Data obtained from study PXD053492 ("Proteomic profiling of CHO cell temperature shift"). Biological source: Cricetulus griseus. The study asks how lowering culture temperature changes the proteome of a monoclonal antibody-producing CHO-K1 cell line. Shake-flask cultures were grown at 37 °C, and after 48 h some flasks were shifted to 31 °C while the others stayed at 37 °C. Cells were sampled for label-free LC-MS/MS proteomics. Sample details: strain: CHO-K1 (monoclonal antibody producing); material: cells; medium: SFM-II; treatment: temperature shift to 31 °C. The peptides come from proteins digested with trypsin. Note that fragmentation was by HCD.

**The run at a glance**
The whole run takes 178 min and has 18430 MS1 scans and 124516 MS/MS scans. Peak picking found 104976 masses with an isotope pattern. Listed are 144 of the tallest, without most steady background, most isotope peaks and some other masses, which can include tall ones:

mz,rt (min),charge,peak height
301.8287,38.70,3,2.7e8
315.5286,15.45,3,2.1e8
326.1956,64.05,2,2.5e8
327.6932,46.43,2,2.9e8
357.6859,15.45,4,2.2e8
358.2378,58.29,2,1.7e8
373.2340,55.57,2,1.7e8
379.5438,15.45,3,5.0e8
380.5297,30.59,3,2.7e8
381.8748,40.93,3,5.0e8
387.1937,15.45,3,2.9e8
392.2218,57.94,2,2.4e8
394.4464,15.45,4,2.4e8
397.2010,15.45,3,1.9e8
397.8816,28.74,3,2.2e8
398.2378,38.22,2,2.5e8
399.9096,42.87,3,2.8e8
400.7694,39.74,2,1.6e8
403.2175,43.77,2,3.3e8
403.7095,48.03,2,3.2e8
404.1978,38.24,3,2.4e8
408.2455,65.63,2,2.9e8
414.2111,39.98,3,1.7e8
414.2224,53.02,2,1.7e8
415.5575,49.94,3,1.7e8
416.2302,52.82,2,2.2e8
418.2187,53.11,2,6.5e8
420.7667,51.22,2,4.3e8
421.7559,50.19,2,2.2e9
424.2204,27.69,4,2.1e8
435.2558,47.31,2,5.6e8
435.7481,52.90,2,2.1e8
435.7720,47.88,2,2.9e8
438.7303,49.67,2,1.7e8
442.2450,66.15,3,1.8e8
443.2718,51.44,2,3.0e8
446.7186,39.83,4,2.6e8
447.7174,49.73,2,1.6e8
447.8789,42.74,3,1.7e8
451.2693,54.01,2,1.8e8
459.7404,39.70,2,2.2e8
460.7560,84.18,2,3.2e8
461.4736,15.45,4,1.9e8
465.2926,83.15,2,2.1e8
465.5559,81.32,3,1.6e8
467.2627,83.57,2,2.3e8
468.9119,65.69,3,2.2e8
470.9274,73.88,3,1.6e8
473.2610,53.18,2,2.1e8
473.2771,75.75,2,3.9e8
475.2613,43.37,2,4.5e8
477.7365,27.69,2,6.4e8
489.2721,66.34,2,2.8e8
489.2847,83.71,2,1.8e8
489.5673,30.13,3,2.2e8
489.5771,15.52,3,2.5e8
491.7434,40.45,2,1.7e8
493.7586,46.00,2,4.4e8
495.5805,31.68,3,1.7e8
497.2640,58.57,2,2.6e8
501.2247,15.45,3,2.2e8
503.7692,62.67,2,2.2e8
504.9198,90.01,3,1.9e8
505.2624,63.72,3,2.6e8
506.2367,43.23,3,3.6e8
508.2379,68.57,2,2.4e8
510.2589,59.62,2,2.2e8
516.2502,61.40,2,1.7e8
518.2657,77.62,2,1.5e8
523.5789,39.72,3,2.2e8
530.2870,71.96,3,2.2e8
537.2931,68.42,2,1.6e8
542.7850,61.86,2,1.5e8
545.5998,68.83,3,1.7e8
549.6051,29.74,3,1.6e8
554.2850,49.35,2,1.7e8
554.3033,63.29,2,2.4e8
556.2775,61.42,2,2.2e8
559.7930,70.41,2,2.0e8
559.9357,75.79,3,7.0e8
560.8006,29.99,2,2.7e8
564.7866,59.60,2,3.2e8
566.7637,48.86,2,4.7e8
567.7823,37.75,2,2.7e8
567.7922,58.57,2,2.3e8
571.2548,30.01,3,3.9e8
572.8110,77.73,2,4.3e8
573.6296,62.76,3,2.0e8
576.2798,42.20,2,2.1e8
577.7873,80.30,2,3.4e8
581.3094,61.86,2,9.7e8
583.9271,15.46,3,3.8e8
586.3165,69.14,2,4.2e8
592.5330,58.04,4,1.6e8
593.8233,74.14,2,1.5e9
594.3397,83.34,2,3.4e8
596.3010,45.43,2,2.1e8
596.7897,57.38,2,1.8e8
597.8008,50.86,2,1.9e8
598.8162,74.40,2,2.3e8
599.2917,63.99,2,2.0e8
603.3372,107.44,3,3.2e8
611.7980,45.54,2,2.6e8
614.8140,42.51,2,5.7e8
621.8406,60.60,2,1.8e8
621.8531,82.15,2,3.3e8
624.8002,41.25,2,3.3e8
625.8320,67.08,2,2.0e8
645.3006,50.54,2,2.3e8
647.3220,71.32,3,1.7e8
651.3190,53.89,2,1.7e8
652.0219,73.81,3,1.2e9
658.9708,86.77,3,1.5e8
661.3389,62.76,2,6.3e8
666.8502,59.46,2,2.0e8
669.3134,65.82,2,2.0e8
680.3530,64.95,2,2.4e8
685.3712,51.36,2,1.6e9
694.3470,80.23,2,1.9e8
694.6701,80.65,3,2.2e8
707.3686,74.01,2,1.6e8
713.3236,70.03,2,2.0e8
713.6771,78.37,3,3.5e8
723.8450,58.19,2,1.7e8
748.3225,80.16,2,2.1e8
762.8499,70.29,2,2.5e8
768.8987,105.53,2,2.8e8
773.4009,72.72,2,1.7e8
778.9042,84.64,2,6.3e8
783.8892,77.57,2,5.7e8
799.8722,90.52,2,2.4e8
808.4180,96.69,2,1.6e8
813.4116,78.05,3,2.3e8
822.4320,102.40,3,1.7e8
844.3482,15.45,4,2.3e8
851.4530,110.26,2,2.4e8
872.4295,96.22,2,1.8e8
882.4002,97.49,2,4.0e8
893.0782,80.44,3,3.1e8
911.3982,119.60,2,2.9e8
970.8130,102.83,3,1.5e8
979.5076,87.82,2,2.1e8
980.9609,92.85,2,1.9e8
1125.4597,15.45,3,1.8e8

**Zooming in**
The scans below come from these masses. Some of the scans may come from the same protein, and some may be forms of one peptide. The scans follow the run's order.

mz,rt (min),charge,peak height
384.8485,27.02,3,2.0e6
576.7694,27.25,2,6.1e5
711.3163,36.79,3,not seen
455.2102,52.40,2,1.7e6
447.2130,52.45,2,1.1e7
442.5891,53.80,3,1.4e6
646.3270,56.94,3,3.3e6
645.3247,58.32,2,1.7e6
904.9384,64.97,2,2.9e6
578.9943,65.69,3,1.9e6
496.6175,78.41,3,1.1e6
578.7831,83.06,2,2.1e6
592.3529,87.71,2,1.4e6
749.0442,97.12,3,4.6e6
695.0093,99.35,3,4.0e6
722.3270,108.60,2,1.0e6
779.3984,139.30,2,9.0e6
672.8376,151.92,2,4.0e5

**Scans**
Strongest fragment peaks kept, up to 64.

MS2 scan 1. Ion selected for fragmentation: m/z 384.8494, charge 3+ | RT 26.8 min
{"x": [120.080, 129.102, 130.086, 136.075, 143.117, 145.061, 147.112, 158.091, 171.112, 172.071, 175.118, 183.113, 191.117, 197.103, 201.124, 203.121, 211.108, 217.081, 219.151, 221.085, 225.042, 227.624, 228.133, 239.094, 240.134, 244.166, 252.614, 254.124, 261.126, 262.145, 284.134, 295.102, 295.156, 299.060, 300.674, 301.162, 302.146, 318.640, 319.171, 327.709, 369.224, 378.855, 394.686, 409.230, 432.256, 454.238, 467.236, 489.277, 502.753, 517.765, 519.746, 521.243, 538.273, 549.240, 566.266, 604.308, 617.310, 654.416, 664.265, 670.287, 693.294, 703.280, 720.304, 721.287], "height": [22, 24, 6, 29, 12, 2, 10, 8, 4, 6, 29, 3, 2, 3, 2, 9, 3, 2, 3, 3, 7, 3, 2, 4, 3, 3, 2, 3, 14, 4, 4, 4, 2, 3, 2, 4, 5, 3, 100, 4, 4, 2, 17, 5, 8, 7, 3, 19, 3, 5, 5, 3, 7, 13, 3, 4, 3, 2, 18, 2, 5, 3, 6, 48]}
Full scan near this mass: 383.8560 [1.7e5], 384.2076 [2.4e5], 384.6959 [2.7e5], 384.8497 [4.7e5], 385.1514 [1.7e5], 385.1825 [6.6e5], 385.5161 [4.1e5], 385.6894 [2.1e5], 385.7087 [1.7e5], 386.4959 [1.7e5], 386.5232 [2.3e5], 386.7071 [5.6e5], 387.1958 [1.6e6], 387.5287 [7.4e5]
Peak annotations: 136.075 (immonium Y) | 143.117 (int(GI-CO)) | 145.061 (int(GS)) | 158.091 (y1-NH3+) | 171.112 (int(GI)) | 175.118 (y1+) | 197.103 (b2-NH3+) | 228.133 (int(GIG)) | 254.124 (b3-NH3+) | 301.162 (y3-H2O+) | 302.146 (y3-NH3+) | 319.171 (y3+) | 432.256 (y4+) | 489.277 (y5+) | 521.243 (a5+) | 549.240 (b5+) | 604.308 (y6+) | 664.265 (b6+) | 693.294 (a7+) | 703.280 (b7-H2O+) | 721.287 (b7+)
Potential peptides:
* GRGDYDGIGSR	0.99
Source protein: RNA helicase (Ddx3x, G3GSH5)

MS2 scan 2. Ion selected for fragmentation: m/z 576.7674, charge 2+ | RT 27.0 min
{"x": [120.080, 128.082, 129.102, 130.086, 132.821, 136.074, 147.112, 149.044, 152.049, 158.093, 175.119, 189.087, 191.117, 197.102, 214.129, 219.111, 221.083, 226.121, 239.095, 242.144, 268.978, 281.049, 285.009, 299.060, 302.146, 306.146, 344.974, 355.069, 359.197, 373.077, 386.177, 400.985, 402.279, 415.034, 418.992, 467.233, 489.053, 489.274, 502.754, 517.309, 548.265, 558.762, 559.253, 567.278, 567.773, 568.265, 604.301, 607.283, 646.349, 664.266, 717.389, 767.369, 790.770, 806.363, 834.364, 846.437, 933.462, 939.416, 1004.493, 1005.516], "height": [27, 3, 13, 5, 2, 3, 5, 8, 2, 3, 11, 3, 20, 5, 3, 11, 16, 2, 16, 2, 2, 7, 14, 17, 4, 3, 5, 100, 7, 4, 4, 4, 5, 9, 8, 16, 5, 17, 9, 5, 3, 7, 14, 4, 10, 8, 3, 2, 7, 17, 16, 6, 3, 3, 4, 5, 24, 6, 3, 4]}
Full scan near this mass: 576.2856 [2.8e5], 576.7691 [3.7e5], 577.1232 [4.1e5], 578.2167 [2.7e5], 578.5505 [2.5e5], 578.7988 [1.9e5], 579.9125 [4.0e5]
Same neutral mass as scan 1, in a different charge state and at about the same time. Recurring here: scan 1's b6+, y1+, y5+ and y6+.
Peak annotations: 136.074 (immonium Y) | 158.093 (y1-NH3+) | 175.119 (y1+) | 197.102 (b2-NH3+) | 214.129 (b2+) | 302.146 (y3-NH3+) | 386.177 (b4+) | 489.274 (y5+) | 548.265 (y10++) | 567.773 (precursor-H2O++) | 568.265 (precursor-NH3++) | 604.301 (y6+) | 664.266 (b6+) | 767.369 (y7+) | 834.364 (b8+) | 939.416 (y9+)
Potential peptides:
* GRGDYDGIGSR	0.90
Source protein: RNA helicase (Ddx3x, G3GSH5)

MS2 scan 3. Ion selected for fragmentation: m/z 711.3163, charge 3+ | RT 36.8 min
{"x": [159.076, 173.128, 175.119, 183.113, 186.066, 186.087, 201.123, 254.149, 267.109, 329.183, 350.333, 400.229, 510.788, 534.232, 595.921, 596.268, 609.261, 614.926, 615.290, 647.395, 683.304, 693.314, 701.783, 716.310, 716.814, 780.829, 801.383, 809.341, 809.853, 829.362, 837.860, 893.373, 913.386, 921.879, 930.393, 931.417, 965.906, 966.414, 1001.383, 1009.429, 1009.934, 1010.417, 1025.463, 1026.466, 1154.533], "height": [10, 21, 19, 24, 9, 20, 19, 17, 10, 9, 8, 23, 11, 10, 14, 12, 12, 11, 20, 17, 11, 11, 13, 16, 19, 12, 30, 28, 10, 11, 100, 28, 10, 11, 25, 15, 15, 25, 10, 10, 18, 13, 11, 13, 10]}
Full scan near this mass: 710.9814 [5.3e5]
Peak annotations: 159.076 (int(SA)) | 173.128 (a2+) | 175.119 (y1+) | 183.113 (b2-H2O+) | 186.087 (int(GQ)) | 201.123 (b2+) | 254.149 (b3-H2O+) | 329.183 (b4+) | 400.229 (y3+) | 615.290 (y11++) | 683.304 (b8-NH3+) | 716.310 (y13++) | 716.814 (y13++ isotope) | 780.829 (y14++) | 801.383 (y7+) | 809.341 (y15++) | 837.860 (y16++) | 893.373 (y17-NH3++) | 921.879 (y18-NH3++) | 930.393 (y18++) | 965.906 (y19++) | 966.414 (y19++ isotope) | 1009.429 (y20++) | 1009.934 (y20++ isotope) | 1025.463 (y9+) | 1026.466 (y9+ isotope) | 1154.533 (y10-H2O+)
Potential peptides:
* LSAGQGGESDGFSHSEGQPQR as its M+1 isotope	0.99
Source protein: RNA-binding protein 33 (A0A8C2MVV9)

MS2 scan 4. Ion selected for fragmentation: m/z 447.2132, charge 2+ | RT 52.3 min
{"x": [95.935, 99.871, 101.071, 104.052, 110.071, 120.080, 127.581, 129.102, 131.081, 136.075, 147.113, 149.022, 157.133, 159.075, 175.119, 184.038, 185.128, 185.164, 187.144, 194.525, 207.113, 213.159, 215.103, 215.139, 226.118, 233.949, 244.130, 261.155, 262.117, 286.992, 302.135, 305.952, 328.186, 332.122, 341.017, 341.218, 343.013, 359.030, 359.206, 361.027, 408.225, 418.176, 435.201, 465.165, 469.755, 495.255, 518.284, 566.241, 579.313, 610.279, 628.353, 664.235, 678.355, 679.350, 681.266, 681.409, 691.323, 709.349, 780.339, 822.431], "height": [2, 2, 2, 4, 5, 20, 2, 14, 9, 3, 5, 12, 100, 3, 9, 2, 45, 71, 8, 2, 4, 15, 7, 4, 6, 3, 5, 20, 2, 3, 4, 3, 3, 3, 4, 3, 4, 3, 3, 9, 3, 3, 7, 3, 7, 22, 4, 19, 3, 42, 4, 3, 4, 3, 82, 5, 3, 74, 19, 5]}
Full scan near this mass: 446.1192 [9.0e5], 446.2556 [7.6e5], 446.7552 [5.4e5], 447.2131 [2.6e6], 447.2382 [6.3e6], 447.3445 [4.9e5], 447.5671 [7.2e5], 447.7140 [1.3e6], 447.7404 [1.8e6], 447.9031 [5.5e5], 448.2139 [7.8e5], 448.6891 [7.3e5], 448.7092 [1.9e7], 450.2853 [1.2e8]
Peak annotations: 104.052 (immonium M) | 175.119 (y1+) | 185.164 (a2+) | 213.159 (b2+) | 328.186 (b3+) | 418.176 (y3-NH3+) | 435.201 (y3+) | 566.241 (y4+) | 664.235 (y5-NH3+) | 681.266 (y5+) | 780.339 (y6+)
Potential peptides:
* LVDMMER	0.99
Source protein: RNA helicase (Ddx3x, G3GSH5)
Likely also present: ALVDSFNK, 2+, precursor 447.24. Ions: 147.113 (y1+) | 185.128 (b2+) | 261.155 (y2+) | 408.225 (y3+) | 495.255 (y4+) | 610.279 (y5+) | 709.349 (y6+) | 822.431 (y7+)

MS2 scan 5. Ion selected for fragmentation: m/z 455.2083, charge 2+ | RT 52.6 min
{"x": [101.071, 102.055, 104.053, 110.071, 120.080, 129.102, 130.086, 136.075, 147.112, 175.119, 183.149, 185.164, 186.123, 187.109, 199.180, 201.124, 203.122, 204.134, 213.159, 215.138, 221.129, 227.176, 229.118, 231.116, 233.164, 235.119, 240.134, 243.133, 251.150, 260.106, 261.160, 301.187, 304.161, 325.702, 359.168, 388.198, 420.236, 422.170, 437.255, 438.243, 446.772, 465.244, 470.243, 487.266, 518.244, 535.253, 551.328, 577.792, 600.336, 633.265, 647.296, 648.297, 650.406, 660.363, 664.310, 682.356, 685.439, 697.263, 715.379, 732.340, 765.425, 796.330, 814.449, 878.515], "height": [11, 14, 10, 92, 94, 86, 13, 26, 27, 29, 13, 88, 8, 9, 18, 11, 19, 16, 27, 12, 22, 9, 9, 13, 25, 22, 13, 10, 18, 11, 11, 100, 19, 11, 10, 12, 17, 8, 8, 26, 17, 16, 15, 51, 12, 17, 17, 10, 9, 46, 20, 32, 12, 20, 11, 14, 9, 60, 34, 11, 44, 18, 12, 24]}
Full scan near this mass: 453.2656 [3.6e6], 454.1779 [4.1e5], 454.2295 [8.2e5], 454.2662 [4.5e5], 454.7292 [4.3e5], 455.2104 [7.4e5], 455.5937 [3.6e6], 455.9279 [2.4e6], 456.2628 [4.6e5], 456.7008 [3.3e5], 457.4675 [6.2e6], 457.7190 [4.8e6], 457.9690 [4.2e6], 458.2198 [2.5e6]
Compared with scan 4, the neutral mass is about 15.99 Da heavier. The peaks in common include scan 4's b2+ and y1+. Shifted by that mass: that scan's y5+ to 697.263, y6+ to 796.330.
Peak annotations: 102.055 (immonium E) | 104.053 (immonium M) | 175.119 (y1+) | 185.164 (a2+) | 213.159 (b2+) | 304.161 (y2+) | 633.265 (y5-CH4SO+) | 697.263 (y5+) | 796.330 (y6+)
Potential peptides:
* LVDMM[Oxidation]ER	0.60
* LVDM[Oxidation]MER	0.40
The site of the modification is ambiguous.
Source protein: RNA helicase (Ddx3x, G3GSH5)
Likely also present: KQMVIDVLHPGK, 3+, precursor 455.59. Ions: 147.112 (y1+) | 204.134 (y2+) | 301.187 (y3+) | 388.198 (b3+) | 438.243 (y4+) | 487.266 (b4+) | 551.328 (y5+) | 715.379 (b6+) | 765.425 (y7+) | 814.449 (b7+)

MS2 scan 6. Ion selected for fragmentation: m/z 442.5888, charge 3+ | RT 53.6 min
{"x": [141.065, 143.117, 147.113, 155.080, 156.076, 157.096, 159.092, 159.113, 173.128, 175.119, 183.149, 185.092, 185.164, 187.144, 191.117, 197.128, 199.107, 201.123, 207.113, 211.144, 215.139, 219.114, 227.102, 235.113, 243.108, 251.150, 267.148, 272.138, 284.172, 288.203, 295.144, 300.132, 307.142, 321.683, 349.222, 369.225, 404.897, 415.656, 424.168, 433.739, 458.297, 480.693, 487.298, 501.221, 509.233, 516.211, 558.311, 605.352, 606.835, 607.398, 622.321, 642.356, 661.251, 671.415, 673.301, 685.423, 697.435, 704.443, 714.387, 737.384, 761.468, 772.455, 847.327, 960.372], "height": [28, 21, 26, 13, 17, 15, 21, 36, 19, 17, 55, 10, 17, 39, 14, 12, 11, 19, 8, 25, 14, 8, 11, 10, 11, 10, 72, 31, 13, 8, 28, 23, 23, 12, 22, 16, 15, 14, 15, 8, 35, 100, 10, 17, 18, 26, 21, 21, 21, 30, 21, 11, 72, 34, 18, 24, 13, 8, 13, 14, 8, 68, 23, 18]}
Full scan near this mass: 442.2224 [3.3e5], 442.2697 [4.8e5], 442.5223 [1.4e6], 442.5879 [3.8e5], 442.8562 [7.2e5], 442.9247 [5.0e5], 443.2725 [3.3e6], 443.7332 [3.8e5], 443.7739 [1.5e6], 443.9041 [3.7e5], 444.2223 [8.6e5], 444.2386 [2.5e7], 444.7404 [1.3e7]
Peak annotations: 147.113 (y1+) | 183.149 (a2+) | 211.144 (b2+) | 267.148 (y2-NH3+) | 284.172 (y2+) | 404.897 (y11+++) | 509.233 (int(PPEQG)) | 558.311 (y10++) | 606.835 (y11++) | 607.398 (y5+) | 622.321 (b6+) | 704.443 (y6+) | 761.468 (y7+)
Potential peptides:
* LPPEQGPPLLHK	0.99
Source protein: COMM domain containing 8 (A0A8C2LZ66)

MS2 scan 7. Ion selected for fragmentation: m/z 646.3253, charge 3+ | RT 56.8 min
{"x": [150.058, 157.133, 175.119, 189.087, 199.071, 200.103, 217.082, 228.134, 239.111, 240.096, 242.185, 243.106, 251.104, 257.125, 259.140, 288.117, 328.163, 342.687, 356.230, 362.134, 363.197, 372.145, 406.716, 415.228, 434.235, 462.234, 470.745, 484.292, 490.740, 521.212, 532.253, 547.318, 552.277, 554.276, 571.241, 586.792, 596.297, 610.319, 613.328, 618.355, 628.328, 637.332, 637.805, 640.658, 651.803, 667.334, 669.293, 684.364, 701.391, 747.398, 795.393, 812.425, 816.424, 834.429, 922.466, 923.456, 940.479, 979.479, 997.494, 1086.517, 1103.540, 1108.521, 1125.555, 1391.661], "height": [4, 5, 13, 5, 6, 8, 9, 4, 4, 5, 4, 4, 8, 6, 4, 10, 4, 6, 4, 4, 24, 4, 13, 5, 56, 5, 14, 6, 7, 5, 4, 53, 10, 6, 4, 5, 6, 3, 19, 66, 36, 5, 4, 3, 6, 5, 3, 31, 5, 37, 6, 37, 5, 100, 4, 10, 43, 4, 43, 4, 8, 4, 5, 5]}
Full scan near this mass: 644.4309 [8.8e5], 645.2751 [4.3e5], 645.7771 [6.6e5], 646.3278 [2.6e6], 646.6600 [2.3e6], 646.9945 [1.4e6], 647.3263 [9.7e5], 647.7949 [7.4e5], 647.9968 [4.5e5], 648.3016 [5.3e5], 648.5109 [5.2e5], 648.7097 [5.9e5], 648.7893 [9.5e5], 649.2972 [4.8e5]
Peak annotations: 175.119 (y1+) | 189.087 (int(ST)) | 199.071 (int(SE-H2O)) | 200.103 (int(AQ)) | 217.082 (int(SE)) | 228.134 (int(LN)) | 242.185 (b2+) | 251.104 (int(YS)) | 257.125 (int(QQ)) | 259.140 (y2-NH3+) | 288.117 (int(SEA)) | 328.163 (int(AQQ)) | 342.687 (b6++) | 356.230 (b3+) | 363.197 (y3+) | 406.716 (b7++) | 434.235 (y4+) | 462.234 (b8-NH3++) | 470.745 (b8++) | 490.740 (y9-NH3++) | 547.318 (y5+) | 552.277 (b9++) | 554.276 (y10-H2O++) | 586.792 (b10-H2O++) | 596.297 (b5-NH3+) | 613.328 (b5+) | 618.355 (y6+) | 640.658 (precursor-NH3+++) | 651.803 (b11-NH3++) | 667.334 (b6-NH3+) | 684.364 (b6+) | 747.398 (y7+) | 795.393 (b7-NH3+) | 812.425 (b7+) | 816.424 (y8-H2O+) | 834.429 (y8+) | 922.466 (b8-H2O+) | 923.456 (b8-NH3+) | 940.479 (b8+) | 979.479 (y9-H2O+) | 997.494 (y9+) | 1086.517 (b9-NH3+) | 1103.540 (b9+) | 1108.521 (y10-NH3+) | 1125.555 (y10+)
Potential peptides:
* KLNQEAQQYSEALASTR	0.99
Source protein: Golgi-associated plant pathogenesis-related protein 1 (H671_2g7362, A0A061IBY9)

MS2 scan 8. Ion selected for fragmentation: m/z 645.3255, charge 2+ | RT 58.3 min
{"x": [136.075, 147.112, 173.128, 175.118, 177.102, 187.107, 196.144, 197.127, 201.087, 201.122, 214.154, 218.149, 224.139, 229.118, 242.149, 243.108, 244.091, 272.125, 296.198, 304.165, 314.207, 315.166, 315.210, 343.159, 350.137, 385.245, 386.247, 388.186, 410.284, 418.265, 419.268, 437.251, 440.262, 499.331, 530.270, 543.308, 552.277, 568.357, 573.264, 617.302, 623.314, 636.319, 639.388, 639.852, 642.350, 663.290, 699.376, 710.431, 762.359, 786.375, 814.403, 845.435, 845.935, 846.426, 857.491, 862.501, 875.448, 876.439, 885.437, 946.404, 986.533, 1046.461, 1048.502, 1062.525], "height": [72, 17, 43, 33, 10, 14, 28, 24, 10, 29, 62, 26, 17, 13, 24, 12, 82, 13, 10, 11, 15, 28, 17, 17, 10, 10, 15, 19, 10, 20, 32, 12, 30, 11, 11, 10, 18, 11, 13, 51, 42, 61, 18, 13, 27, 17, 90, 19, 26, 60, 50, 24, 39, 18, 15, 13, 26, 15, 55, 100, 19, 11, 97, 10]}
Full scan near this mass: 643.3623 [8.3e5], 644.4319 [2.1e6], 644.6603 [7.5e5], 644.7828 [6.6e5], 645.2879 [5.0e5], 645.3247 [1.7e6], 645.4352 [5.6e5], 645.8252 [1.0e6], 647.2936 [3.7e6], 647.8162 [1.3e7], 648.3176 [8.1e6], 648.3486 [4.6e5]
Peak annotations: 136.075 (immonium Y) | 175.118 (y1+) | 214.154 (a2+) | 224.139 (b2-H2O+) | 242.149 (b2+) | 244.091 (int(ADG)) | 388.186 (b3-NH3+) | 573.264 (b5-H2O+) | 636.319 (precursor-H2O++) | 642.350 (y6+) | 699.376 (y7+) | 814.403 (y8+) | 885.437 (y9+) | 1048.502 (y10+)
Potential peptides:
* QIYADGPGEALR	0.99
Source protein: RNA helicase (Ddx3x, G3GSH5)

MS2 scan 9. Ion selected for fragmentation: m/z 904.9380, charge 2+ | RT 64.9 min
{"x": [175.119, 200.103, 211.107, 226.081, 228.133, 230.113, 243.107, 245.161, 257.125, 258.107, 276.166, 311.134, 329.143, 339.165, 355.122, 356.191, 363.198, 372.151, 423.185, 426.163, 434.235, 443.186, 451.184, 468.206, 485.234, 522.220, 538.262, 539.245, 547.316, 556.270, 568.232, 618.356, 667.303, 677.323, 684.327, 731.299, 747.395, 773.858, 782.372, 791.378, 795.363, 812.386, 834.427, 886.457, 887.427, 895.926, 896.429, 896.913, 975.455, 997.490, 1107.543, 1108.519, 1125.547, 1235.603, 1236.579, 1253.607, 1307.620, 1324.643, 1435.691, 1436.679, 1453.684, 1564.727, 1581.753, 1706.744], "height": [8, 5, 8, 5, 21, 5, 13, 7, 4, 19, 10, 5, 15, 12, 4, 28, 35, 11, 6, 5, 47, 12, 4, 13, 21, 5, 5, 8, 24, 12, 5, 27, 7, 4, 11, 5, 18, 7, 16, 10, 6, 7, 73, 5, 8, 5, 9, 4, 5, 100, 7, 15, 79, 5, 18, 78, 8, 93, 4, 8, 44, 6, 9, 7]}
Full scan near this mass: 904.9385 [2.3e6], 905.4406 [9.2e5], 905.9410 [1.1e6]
Against scan 7, this peptide measures about 128.09 Da lighter. The peaks in common include that scan's y3+, y4+, y5+, y6+, y7+, y8+, y9+ and y10+. Shifted by that mass: scan 7's b3+ to 228.133 (b2+ here), b5+ to 485.234 (b4+ here), b6+ to 556.270 (b5+ here), b7+ to 684.327 (b6+ here), b8+ to 812.386 (b7+ here).
Peak annotations: 175.119 (y1+) | 200.103 (int(AQ)) | 211.107 (b2-NH3+) | 228.133 (b2+) | 230.113 (int(QE-CO)) | 243.107 (int(NQ)) | 257.125 (int(QQ)) | 258.107 (int(QE)) | 276.166 (y2+) | 311.134 (int(QEA-H2O)) | 329.143 (int(QEA)) | 339.165 (b3-NH3+) | 356.191 (b3+) | 363.198 (y3+) | 372.151 (int(NQE)) | 434.235 (y4+) | 443.186 (int(NQEA)) | 468.206 (b4-NH3+) | 485.234 (b4+) | 538.262 (b5-H2O+) | 539.245 (b5-NH3+) | 547.316 (y5+) | 556.270 (b5+) | 618.356 (y6+) | 667.303 (b6-NH3+) | 684.327 (b6+) | 747.395 (y7+) | 782.372 (y14-H2O++) | 791.378 (y14++) | 795.363 (b7-NH3+) | 812.386 (b7+) | 834.427 (y8+) | 895.926 (precursor-H2O++) | 896.429 (precursor-NH3++) | 975.455 (b8+) | 997.490 (y9+) | 1107.543 (y10-H2O+) | 1108.519 (y10-NH3+) | 1125.547 (y10+) | 1235.603 (y11-H2O+) | 1236.579 (y11-NH3+) | 1253.607 (y11+) | 1307.620 (y12-NH3+) | 1324.643 (y12+) | 1435.691 (y13-H2O+) | 1453.684 (y13+) | 1564.727 (y14-NH3+) | 1581.753 (y14+)
Potential peptides:
* LNQEAQQYSEALASTR	0.99
Source protein: Golgi-associated plant pathogenesis-related protein 1 (H671_2g7362, A0A061IBY9)

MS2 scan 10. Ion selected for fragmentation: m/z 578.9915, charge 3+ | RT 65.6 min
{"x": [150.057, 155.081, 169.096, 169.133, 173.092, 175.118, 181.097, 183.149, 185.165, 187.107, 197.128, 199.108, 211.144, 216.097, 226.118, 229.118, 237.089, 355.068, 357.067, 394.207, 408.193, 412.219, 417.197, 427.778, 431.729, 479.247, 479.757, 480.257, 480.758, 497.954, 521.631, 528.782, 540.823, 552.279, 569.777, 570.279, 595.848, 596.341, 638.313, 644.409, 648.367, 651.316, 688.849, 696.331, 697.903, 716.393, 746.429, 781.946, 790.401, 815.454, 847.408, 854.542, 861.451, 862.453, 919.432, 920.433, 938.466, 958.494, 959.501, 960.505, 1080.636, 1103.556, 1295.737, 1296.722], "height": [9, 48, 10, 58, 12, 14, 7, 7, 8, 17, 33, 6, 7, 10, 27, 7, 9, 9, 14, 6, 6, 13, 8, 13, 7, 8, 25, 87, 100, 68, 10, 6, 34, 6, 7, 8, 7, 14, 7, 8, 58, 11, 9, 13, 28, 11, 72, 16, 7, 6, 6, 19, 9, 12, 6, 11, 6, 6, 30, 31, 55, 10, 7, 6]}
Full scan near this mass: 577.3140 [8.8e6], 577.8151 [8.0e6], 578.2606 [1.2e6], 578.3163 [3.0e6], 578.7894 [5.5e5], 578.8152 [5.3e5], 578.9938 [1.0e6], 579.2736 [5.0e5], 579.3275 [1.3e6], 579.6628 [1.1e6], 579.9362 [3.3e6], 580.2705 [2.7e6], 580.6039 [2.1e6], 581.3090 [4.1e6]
Peak annotations: 155.081 (b2-H2O+) | 173.092 (b2+) | 175.118 (y1+) | 226.118 (b3-H2O+) | 412.219 (int(PVSQ)) | 427.778 (y7++) | 497.954 (y13+++) | 521.631 (y14+++) | 540.823 (y9++) | 595.848 (y10-H2O++) | 596.341 (y10-NH3++) | 638.313 (b7-NH3+) | 644.409 (y5+) | 648.367 (y11++) | 697.903 (y12++) | 746.429 (y13++) | 781.946 (y14++) | 854.542 (y7+) | 1080.636 (y9+) | 1295.737 (y11+)
Potential peptides:
* ATAPVSQPEPIKELVR	0.99
Source protein: RNA exonuclease 4 (A0A8C2LZG7)

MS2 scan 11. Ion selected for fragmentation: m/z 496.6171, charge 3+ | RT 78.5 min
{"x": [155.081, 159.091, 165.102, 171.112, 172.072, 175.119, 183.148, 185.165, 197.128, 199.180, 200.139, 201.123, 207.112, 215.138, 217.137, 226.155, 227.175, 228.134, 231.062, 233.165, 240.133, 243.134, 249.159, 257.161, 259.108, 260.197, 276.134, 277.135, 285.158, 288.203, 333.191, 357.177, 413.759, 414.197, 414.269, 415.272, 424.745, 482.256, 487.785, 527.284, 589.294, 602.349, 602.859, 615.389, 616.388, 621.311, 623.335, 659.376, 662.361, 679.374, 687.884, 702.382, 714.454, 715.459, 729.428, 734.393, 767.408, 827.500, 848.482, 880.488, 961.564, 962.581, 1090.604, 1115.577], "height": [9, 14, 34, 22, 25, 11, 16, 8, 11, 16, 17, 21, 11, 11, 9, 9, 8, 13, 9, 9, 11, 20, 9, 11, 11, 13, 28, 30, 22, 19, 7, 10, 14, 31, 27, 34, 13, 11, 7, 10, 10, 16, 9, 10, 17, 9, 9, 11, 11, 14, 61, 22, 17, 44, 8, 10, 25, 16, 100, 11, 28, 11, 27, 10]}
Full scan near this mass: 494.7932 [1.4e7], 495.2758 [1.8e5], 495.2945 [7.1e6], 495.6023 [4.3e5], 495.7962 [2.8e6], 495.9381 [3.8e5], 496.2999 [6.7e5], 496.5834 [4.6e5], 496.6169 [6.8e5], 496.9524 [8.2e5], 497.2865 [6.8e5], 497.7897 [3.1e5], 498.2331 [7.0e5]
Peak annotations: 171.112 (b2+) | 257.161 (a3+) | 260.197 (y2+) | 285.158 (b3+) | 357.177 (int(NIE)) | 414.197 (int(GNIE)) | 424.745 (y7++) | 482.256 (b9-NH3++) | 527.284 (b5+) | 589.294 (int(PKDTF)) | 602.349 (y10++) | 623.335 (y5+) | 659.376 (y11++) | 662.361 (b12-H2O++) | 679.374 (y12-NH3++) | 687.884 (y12++) | 702.382 (int(PKDTFI)) | 848.482 (y7+) | 961.564 (y8+) | 1090.604 (y9+)
Potential peptides:
* IGNIEIPKDTFIK	0.99
Source protein: Translation factor Guf1 (Guf1, A0A061IQ83)

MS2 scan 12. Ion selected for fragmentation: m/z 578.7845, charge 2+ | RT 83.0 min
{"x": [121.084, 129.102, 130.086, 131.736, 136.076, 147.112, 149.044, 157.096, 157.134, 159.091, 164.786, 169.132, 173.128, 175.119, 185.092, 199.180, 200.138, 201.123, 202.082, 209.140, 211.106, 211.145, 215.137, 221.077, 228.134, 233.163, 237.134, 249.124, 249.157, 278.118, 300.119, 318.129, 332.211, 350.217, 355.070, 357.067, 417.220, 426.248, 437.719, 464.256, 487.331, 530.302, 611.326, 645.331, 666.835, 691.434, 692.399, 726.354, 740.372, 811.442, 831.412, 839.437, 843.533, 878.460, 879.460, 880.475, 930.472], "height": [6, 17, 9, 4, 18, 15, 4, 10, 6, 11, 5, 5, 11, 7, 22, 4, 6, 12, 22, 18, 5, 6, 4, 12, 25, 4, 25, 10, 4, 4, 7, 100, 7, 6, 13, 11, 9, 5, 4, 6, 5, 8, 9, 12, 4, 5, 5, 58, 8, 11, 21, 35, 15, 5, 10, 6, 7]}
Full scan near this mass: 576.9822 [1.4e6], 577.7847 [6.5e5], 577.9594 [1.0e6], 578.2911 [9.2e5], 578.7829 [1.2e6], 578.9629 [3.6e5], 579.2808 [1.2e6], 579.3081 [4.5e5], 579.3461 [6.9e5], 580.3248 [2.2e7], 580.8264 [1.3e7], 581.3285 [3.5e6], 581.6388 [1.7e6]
Peak annotations: 157.096 (int(PS-CO)) | 185.092 (int(PS)) | 200.138 (int(IN-CO)) | 209.140 (a2+) | 211.145 (int(LP)) | 221.077 (y2+) | 228.134 (int(IN)) | 237.134 (b2+) | 300.119 (y3-H2O+) | 318.129 (y3+) | 332.211 (b3-H2O+) | 350.217 (b3+) | 464.256 (b4+) | 611.326 (b5+) | 726.354 (b6+) | 811.442 (a7+) | 839.437 (b7+)
Potential peptides:
* HVINFDLPSD	0.99
Source protein: RNA helicase (Ddx3x, G3GSH5)

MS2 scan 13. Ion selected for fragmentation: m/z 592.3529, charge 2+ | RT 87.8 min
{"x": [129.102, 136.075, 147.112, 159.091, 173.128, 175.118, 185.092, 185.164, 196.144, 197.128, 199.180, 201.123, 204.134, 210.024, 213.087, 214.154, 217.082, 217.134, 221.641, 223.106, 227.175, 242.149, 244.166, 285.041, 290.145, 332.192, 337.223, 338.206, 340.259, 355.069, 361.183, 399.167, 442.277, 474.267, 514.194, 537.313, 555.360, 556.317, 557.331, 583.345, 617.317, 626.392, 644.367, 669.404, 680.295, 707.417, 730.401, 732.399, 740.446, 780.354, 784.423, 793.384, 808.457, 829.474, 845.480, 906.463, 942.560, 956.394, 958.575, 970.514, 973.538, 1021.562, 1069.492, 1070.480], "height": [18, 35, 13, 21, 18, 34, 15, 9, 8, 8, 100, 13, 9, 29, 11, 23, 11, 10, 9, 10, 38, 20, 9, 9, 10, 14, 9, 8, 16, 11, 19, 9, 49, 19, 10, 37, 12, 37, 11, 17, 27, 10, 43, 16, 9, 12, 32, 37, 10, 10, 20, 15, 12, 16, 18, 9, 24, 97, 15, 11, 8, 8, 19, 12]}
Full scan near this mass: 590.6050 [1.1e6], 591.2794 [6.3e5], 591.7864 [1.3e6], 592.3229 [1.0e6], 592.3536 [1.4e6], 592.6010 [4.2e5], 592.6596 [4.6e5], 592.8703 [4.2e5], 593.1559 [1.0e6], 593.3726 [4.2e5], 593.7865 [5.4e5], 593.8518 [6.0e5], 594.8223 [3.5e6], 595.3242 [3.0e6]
Peak annotations: 129.102 (y1-H2O+) | 147.112 (y1+) | 204.134 (y2+) | 214.154 (a2+) | 242.149 (b2+) | 332.192 (y4+) | 337.223 (b3-H2O+) | 338.206 (b3-NH3+) | 583.345 (precursor-H2O++) | 617.317 (y7+) | 730.401 (y8+) | 829.474 (y9+) | 942.560 (y10+)
Potential peptides:
* QILVLGLDGAGK	0.99
Source protein: ADP-ribosylation factor-like protein 9 (Arl9, G3IFL4)

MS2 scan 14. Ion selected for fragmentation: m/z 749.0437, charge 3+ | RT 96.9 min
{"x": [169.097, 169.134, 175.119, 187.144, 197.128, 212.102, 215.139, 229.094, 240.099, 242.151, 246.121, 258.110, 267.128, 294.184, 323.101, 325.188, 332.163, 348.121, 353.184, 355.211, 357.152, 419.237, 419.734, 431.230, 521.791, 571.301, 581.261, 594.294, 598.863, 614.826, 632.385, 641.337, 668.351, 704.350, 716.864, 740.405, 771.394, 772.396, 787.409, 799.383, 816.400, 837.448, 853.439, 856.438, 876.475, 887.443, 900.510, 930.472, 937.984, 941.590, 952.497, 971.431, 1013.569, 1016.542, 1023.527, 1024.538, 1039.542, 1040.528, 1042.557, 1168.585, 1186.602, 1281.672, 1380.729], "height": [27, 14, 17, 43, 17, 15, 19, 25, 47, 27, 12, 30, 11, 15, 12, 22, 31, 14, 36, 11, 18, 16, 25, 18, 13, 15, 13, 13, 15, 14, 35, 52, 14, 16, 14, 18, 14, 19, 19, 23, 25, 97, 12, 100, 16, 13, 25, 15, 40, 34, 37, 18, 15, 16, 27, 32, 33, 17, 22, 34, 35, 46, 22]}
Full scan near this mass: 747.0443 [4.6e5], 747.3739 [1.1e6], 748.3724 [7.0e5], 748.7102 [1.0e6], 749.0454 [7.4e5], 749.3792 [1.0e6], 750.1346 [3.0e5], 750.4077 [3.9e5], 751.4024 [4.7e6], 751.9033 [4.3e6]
Peak annotations: 240.099 (b2-H2O+) | 258.110 (b2+) | 332.163 (int(YPA)) | 353.184 (b3-H2O+) | 431.230 (int(PAYV)) | 641.337 (y10++) | 772.396 (y12++) | 856.438 (y14++) | 876.475 (y7+) | 937.984 (y15++) | 1039.542 (y8+) | 1168.585 (y9+) | 1281.672 (y10+) | 1380.729 (y11+)
Potential peptides:
* EQIYPAYVIEYTELEKEK	0.99
Source protein: Zinc finger CCCH type, antiviral 1 (Zc3hav1, G3HH79)

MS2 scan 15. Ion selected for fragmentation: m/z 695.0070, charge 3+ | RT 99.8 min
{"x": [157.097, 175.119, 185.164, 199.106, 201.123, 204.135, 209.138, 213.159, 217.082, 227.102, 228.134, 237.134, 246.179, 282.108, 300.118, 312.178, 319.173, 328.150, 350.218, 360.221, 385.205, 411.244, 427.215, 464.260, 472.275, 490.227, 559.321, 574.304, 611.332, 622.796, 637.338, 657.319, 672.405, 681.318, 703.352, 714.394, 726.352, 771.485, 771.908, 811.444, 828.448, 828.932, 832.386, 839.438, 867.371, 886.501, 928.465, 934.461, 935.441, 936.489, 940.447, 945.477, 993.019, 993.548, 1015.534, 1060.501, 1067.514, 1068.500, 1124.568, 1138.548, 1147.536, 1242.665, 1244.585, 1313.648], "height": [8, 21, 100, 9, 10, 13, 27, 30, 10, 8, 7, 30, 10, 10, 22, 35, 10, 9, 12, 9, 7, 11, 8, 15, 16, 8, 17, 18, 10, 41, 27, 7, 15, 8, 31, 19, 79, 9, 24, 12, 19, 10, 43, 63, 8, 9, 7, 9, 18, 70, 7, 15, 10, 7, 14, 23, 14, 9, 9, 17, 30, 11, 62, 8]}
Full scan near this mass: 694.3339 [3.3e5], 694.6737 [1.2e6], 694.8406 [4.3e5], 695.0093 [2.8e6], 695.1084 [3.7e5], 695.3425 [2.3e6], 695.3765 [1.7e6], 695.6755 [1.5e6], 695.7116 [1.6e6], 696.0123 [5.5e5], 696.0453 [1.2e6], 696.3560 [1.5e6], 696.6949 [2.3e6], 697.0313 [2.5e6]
Against scan 12, this peptide measures about 926.44 Da heavier. The peaks in common include scan 12's b2+, b3+, b4+, b5+, b6+ and b7+. Shifted by that mass: scan 12's y2+ to 1147.536 (y9+ here), y3+ to 1244.585 (y10+ here).
Peak annotations: 175.119 (y1+) | 185.164 (int(VI-CO)) | 209.138 (a2+) | 213.159 (int(VI)) | 228.134 (int(IN)) | 237.134 (b2+) | 282.108 (int(PSD-H2O)) | 300.118 (int(PSD)) | 312.178 (y2+) | 350.218 (b3+) | 411.244 (y3+) | 464.260 (b4+) | 490.227 (int(INFD)) | 574.304 (y4+) | 611.332 (b5+) | 622.796 (y10++) | 703.352 (y5+) | 726.352 (b6+) | 811.444 (a7+) | 832.386 (y6+) | 839.438 (b7+) | 936.489 (b8+) | 945.477 (y7+) | 1060.501 (y8+) | 1138.548 (b10+) | 1147.536 (y9+) | 1244.585 (y10+)
Potential peptides:
* HVINFDLPSDIEEYVHR	0.99
Source protein: RNA helicase (Ddx3x, G3GSH5)

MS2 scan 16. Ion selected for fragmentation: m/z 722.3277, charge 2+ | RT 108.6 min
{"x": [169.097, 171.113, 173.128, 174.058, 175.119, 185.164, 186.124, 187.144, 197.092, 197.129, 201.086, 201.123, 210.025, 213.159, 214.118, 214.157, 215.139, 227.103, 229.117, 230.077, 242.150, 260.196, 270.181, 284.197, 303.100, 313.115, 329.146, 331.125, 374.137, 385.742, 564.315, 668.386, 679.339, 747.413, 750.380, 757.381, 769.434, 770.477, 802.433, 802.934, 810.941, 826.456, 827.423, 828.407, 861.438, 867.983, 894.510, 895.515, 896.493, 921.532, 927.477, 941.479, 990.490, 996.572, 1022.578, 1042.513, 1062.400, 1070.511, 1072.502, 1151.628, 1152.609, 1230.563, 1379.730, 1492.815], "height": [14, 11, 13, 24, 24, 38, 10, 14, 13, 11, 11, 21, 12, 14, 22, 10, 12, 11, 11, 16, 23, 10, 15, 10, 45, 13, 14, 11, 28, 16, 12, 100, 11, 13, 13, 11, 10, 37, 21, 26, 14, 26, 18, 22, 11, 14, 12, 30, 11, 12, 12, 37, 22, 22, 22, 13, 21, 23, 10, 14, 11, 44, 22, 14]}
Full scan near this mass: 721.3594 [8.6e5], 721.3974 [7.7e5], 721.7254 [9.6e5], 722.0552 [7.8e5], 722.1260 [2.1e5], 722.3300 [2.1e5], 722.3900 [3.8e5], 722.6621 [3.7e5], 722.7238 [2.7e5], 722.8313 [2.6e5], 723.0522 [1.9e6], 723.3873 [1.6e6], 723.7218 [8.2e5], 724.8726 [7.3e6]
Peak annotations: 174.058 (b1+) | 175.119 (y1+) | 303.100 (b2+) | 374.137 (b3+) | 668.386 (y5+) | 769.434 (y6+) | 826.456 (y7+) | 941.479 (y8+)
Potential peptides:
* [Acetyl]-MEAEDGTPPLWR	0.99
Source protein: COMM domain containing 8 (A0A8C2LZ66)
Likely also present: VNDTIQIDLETGKITDFIK, 3+, precursor 721.72. Ions: 214.118 (b2+) | 260.196 (y2+) | 329.146 (b3+) | 921.532 (y8+) | 1151.628 (y10+) | 1379.730 (y12+) | 1492.815 (y13+)

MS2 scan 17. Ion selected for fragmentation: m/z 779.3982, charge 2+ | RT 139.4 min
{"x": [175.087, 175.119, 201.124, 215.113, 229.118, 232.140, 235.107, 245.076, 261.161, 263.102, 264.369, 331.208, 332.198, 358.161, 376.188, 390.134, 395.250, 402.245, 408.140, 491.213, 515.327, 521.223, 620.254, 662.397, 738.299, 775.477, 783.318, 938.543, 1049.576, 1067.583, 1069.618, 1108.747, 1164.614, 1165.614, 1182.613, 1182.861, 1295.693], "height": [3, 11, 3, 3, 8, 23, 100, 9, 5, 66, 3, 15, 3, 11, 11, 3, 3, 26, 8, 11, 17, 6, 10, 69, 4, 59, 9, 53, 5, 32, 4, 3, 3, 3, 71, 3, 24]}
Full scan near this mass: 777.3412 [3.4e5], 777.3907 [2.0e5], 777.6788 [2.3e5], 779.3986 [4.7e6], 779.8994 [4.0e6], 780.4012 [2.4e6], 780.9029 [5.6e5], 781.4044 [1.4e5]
Peak annotations: 175.119 (y1+) | 201.124 (int(LD-CO)) | 215.113 (y2-NH3+) | 229.118 (int(LD)) | 232.140 (y2+) | 235.107 (a2+) | 245.076 (int(DE)) | 261.161 (int(FL)) | 263.102 (b2+) | 331.208 (y3+) | 332.198 (int(FLA)) | 358.161 (int(LDE)) | 376.188 (b3+) | 402.245 (y4+) | 408.140 (int(DEY)) | 491.213 (b4+) | 515.327 (y5+) | 521.223 (int(LDEY)) | 620.254 (b5+) | 662.397 (y6+) | 775.477 (y7+) | 783.318 (b6+) | 938.543 (y8+) | 1049.576 (y9-H2O+) | 1067.583 (y9+) | 1182.613 (y10+) | 1295.693 (y11+)
Potential peptides:
* DFLDEYIFLAVGR	0.99
Source protein: RNA helicase (Ddx3x, G3GSH5)

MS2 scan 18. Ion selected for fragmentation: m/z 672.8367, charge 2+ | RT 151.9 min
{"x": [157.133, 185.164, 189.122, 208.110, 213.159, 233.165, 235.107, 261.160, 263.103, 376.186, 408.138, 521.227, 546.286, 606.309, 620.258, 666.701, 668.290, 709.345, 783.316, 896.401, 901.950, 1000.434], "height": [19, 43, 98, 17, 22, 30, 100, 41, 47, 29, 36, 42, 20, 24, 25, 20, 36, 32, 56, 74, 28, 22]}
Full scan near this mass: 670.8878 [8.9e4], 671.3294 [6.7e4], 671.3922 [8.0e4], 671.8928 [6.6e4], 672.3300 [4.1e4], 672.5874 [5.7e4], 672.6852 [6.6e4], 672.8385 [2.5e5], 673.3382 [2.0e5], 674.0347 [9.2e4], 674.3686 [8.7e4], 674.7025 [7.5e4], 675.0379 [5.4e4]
Relative to scan 17, this peptide measures about 213.12 Da lighter. Recurring here: that scan's b2+, b3+, b5+ and b6+. Moved by the same mass: scan 17's y4+ to 189.122 (y2+ here).
Peak annotations: 189.122 (y2+) | 233.165 (int(FL-CO)) | 235.107 (a2+) | 261.160 (int(FL)) | 263.103 (b2+) | 376.186 (b3+) | 408.138 (int(DEY)) | 521.227 (int(LDEY)) | 620.258 (b5+) | 783.316 (b6+) | 896.401 (b7+)
Potential peptides:
* DFLDEYIFLAV	0.99
Source protein: RNA helicase (Ddx3x, G3GSH5)

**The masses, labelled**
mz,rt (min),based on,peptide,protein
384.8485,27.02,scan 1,GRGDYDGIGSR,Ddx3x
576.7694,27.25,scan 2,GRGDYDGIGSR,Ddx3x
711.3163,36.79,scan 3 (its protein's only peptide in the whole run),LSAGQGGESDGFSHSEGQPQR as its M+1 isotope,RNA-binding protein 33 (A0A8C2MVV9) (rests on one peptide)
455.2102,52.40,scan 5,LVDMM[Oxidation]ER (site uncertain),Ddx3x
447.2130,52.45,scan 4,LVDMMER,Ddx3x
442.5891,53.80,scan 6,LPPEQGPPLLHK,COMM domain containing 8 (A0A8C2LZ66)
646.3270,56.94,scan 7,KLNQEAQQYSEALASTR,Golgi-associated plant pathogenesis-related protein 1 (A0A061IBY9)
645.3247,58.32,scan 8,QIYADGPGEALR,Ddx3x
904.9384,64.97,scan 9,LNQEAQQYSEALASTR,Golgi-associated plant pathogenesis-related protein 1 (A0A061IBY9)
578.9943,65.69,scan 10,ATAPVSQPEPIKELVR,RNA exonuclease 4 (A0A8C2LZG7)
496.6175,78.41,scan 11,IGNIEIPKDTFIK,Guf1
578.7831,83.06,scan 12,HVINFDLPSD,Ddx3x
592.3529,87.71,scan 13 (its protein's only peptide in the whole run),QILVLGLDGAGK,Arl9 (rests on one peptide)
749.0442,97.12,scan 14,EQIYPAYVIEYTELEKEK,Zc3hav1
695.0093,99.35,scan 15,HVINFDLPSDIEEYVHR,Ddx3x
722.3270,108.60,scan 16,[Acetyl]-MEAEDGTPPLWR,COMM domain containing 8 (A0A8C2LZ66)
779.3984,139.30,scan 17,DFLDEYIFLAVGR,Ddx3x
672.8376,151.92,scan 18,DFLDEYIFLAV,Ddx3x

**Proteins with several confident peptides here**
- Scans 1, 2, 4, 5, 8, 12, 15, 17 and 18: 7 peptides of RNA helicase (Ddx3x, G3GSH5). These scans cover residues 100-110, 241-252, 327-333, 395-407 and 512-528 of its 662 residues.
- Scans 6 and 16: 2 peptides of COMM domain containing 8 (A0A8C2LZ66). These scans cover residues 1-12 and 16-27 of its 184 residues.
- Scans 7 and 9: 2 peptides of Golgi-associated plant pathogenesis-related protein 1 (H671_2g7362, A0A061IBY9). These scans cover residues 61-77 of its 181 residues.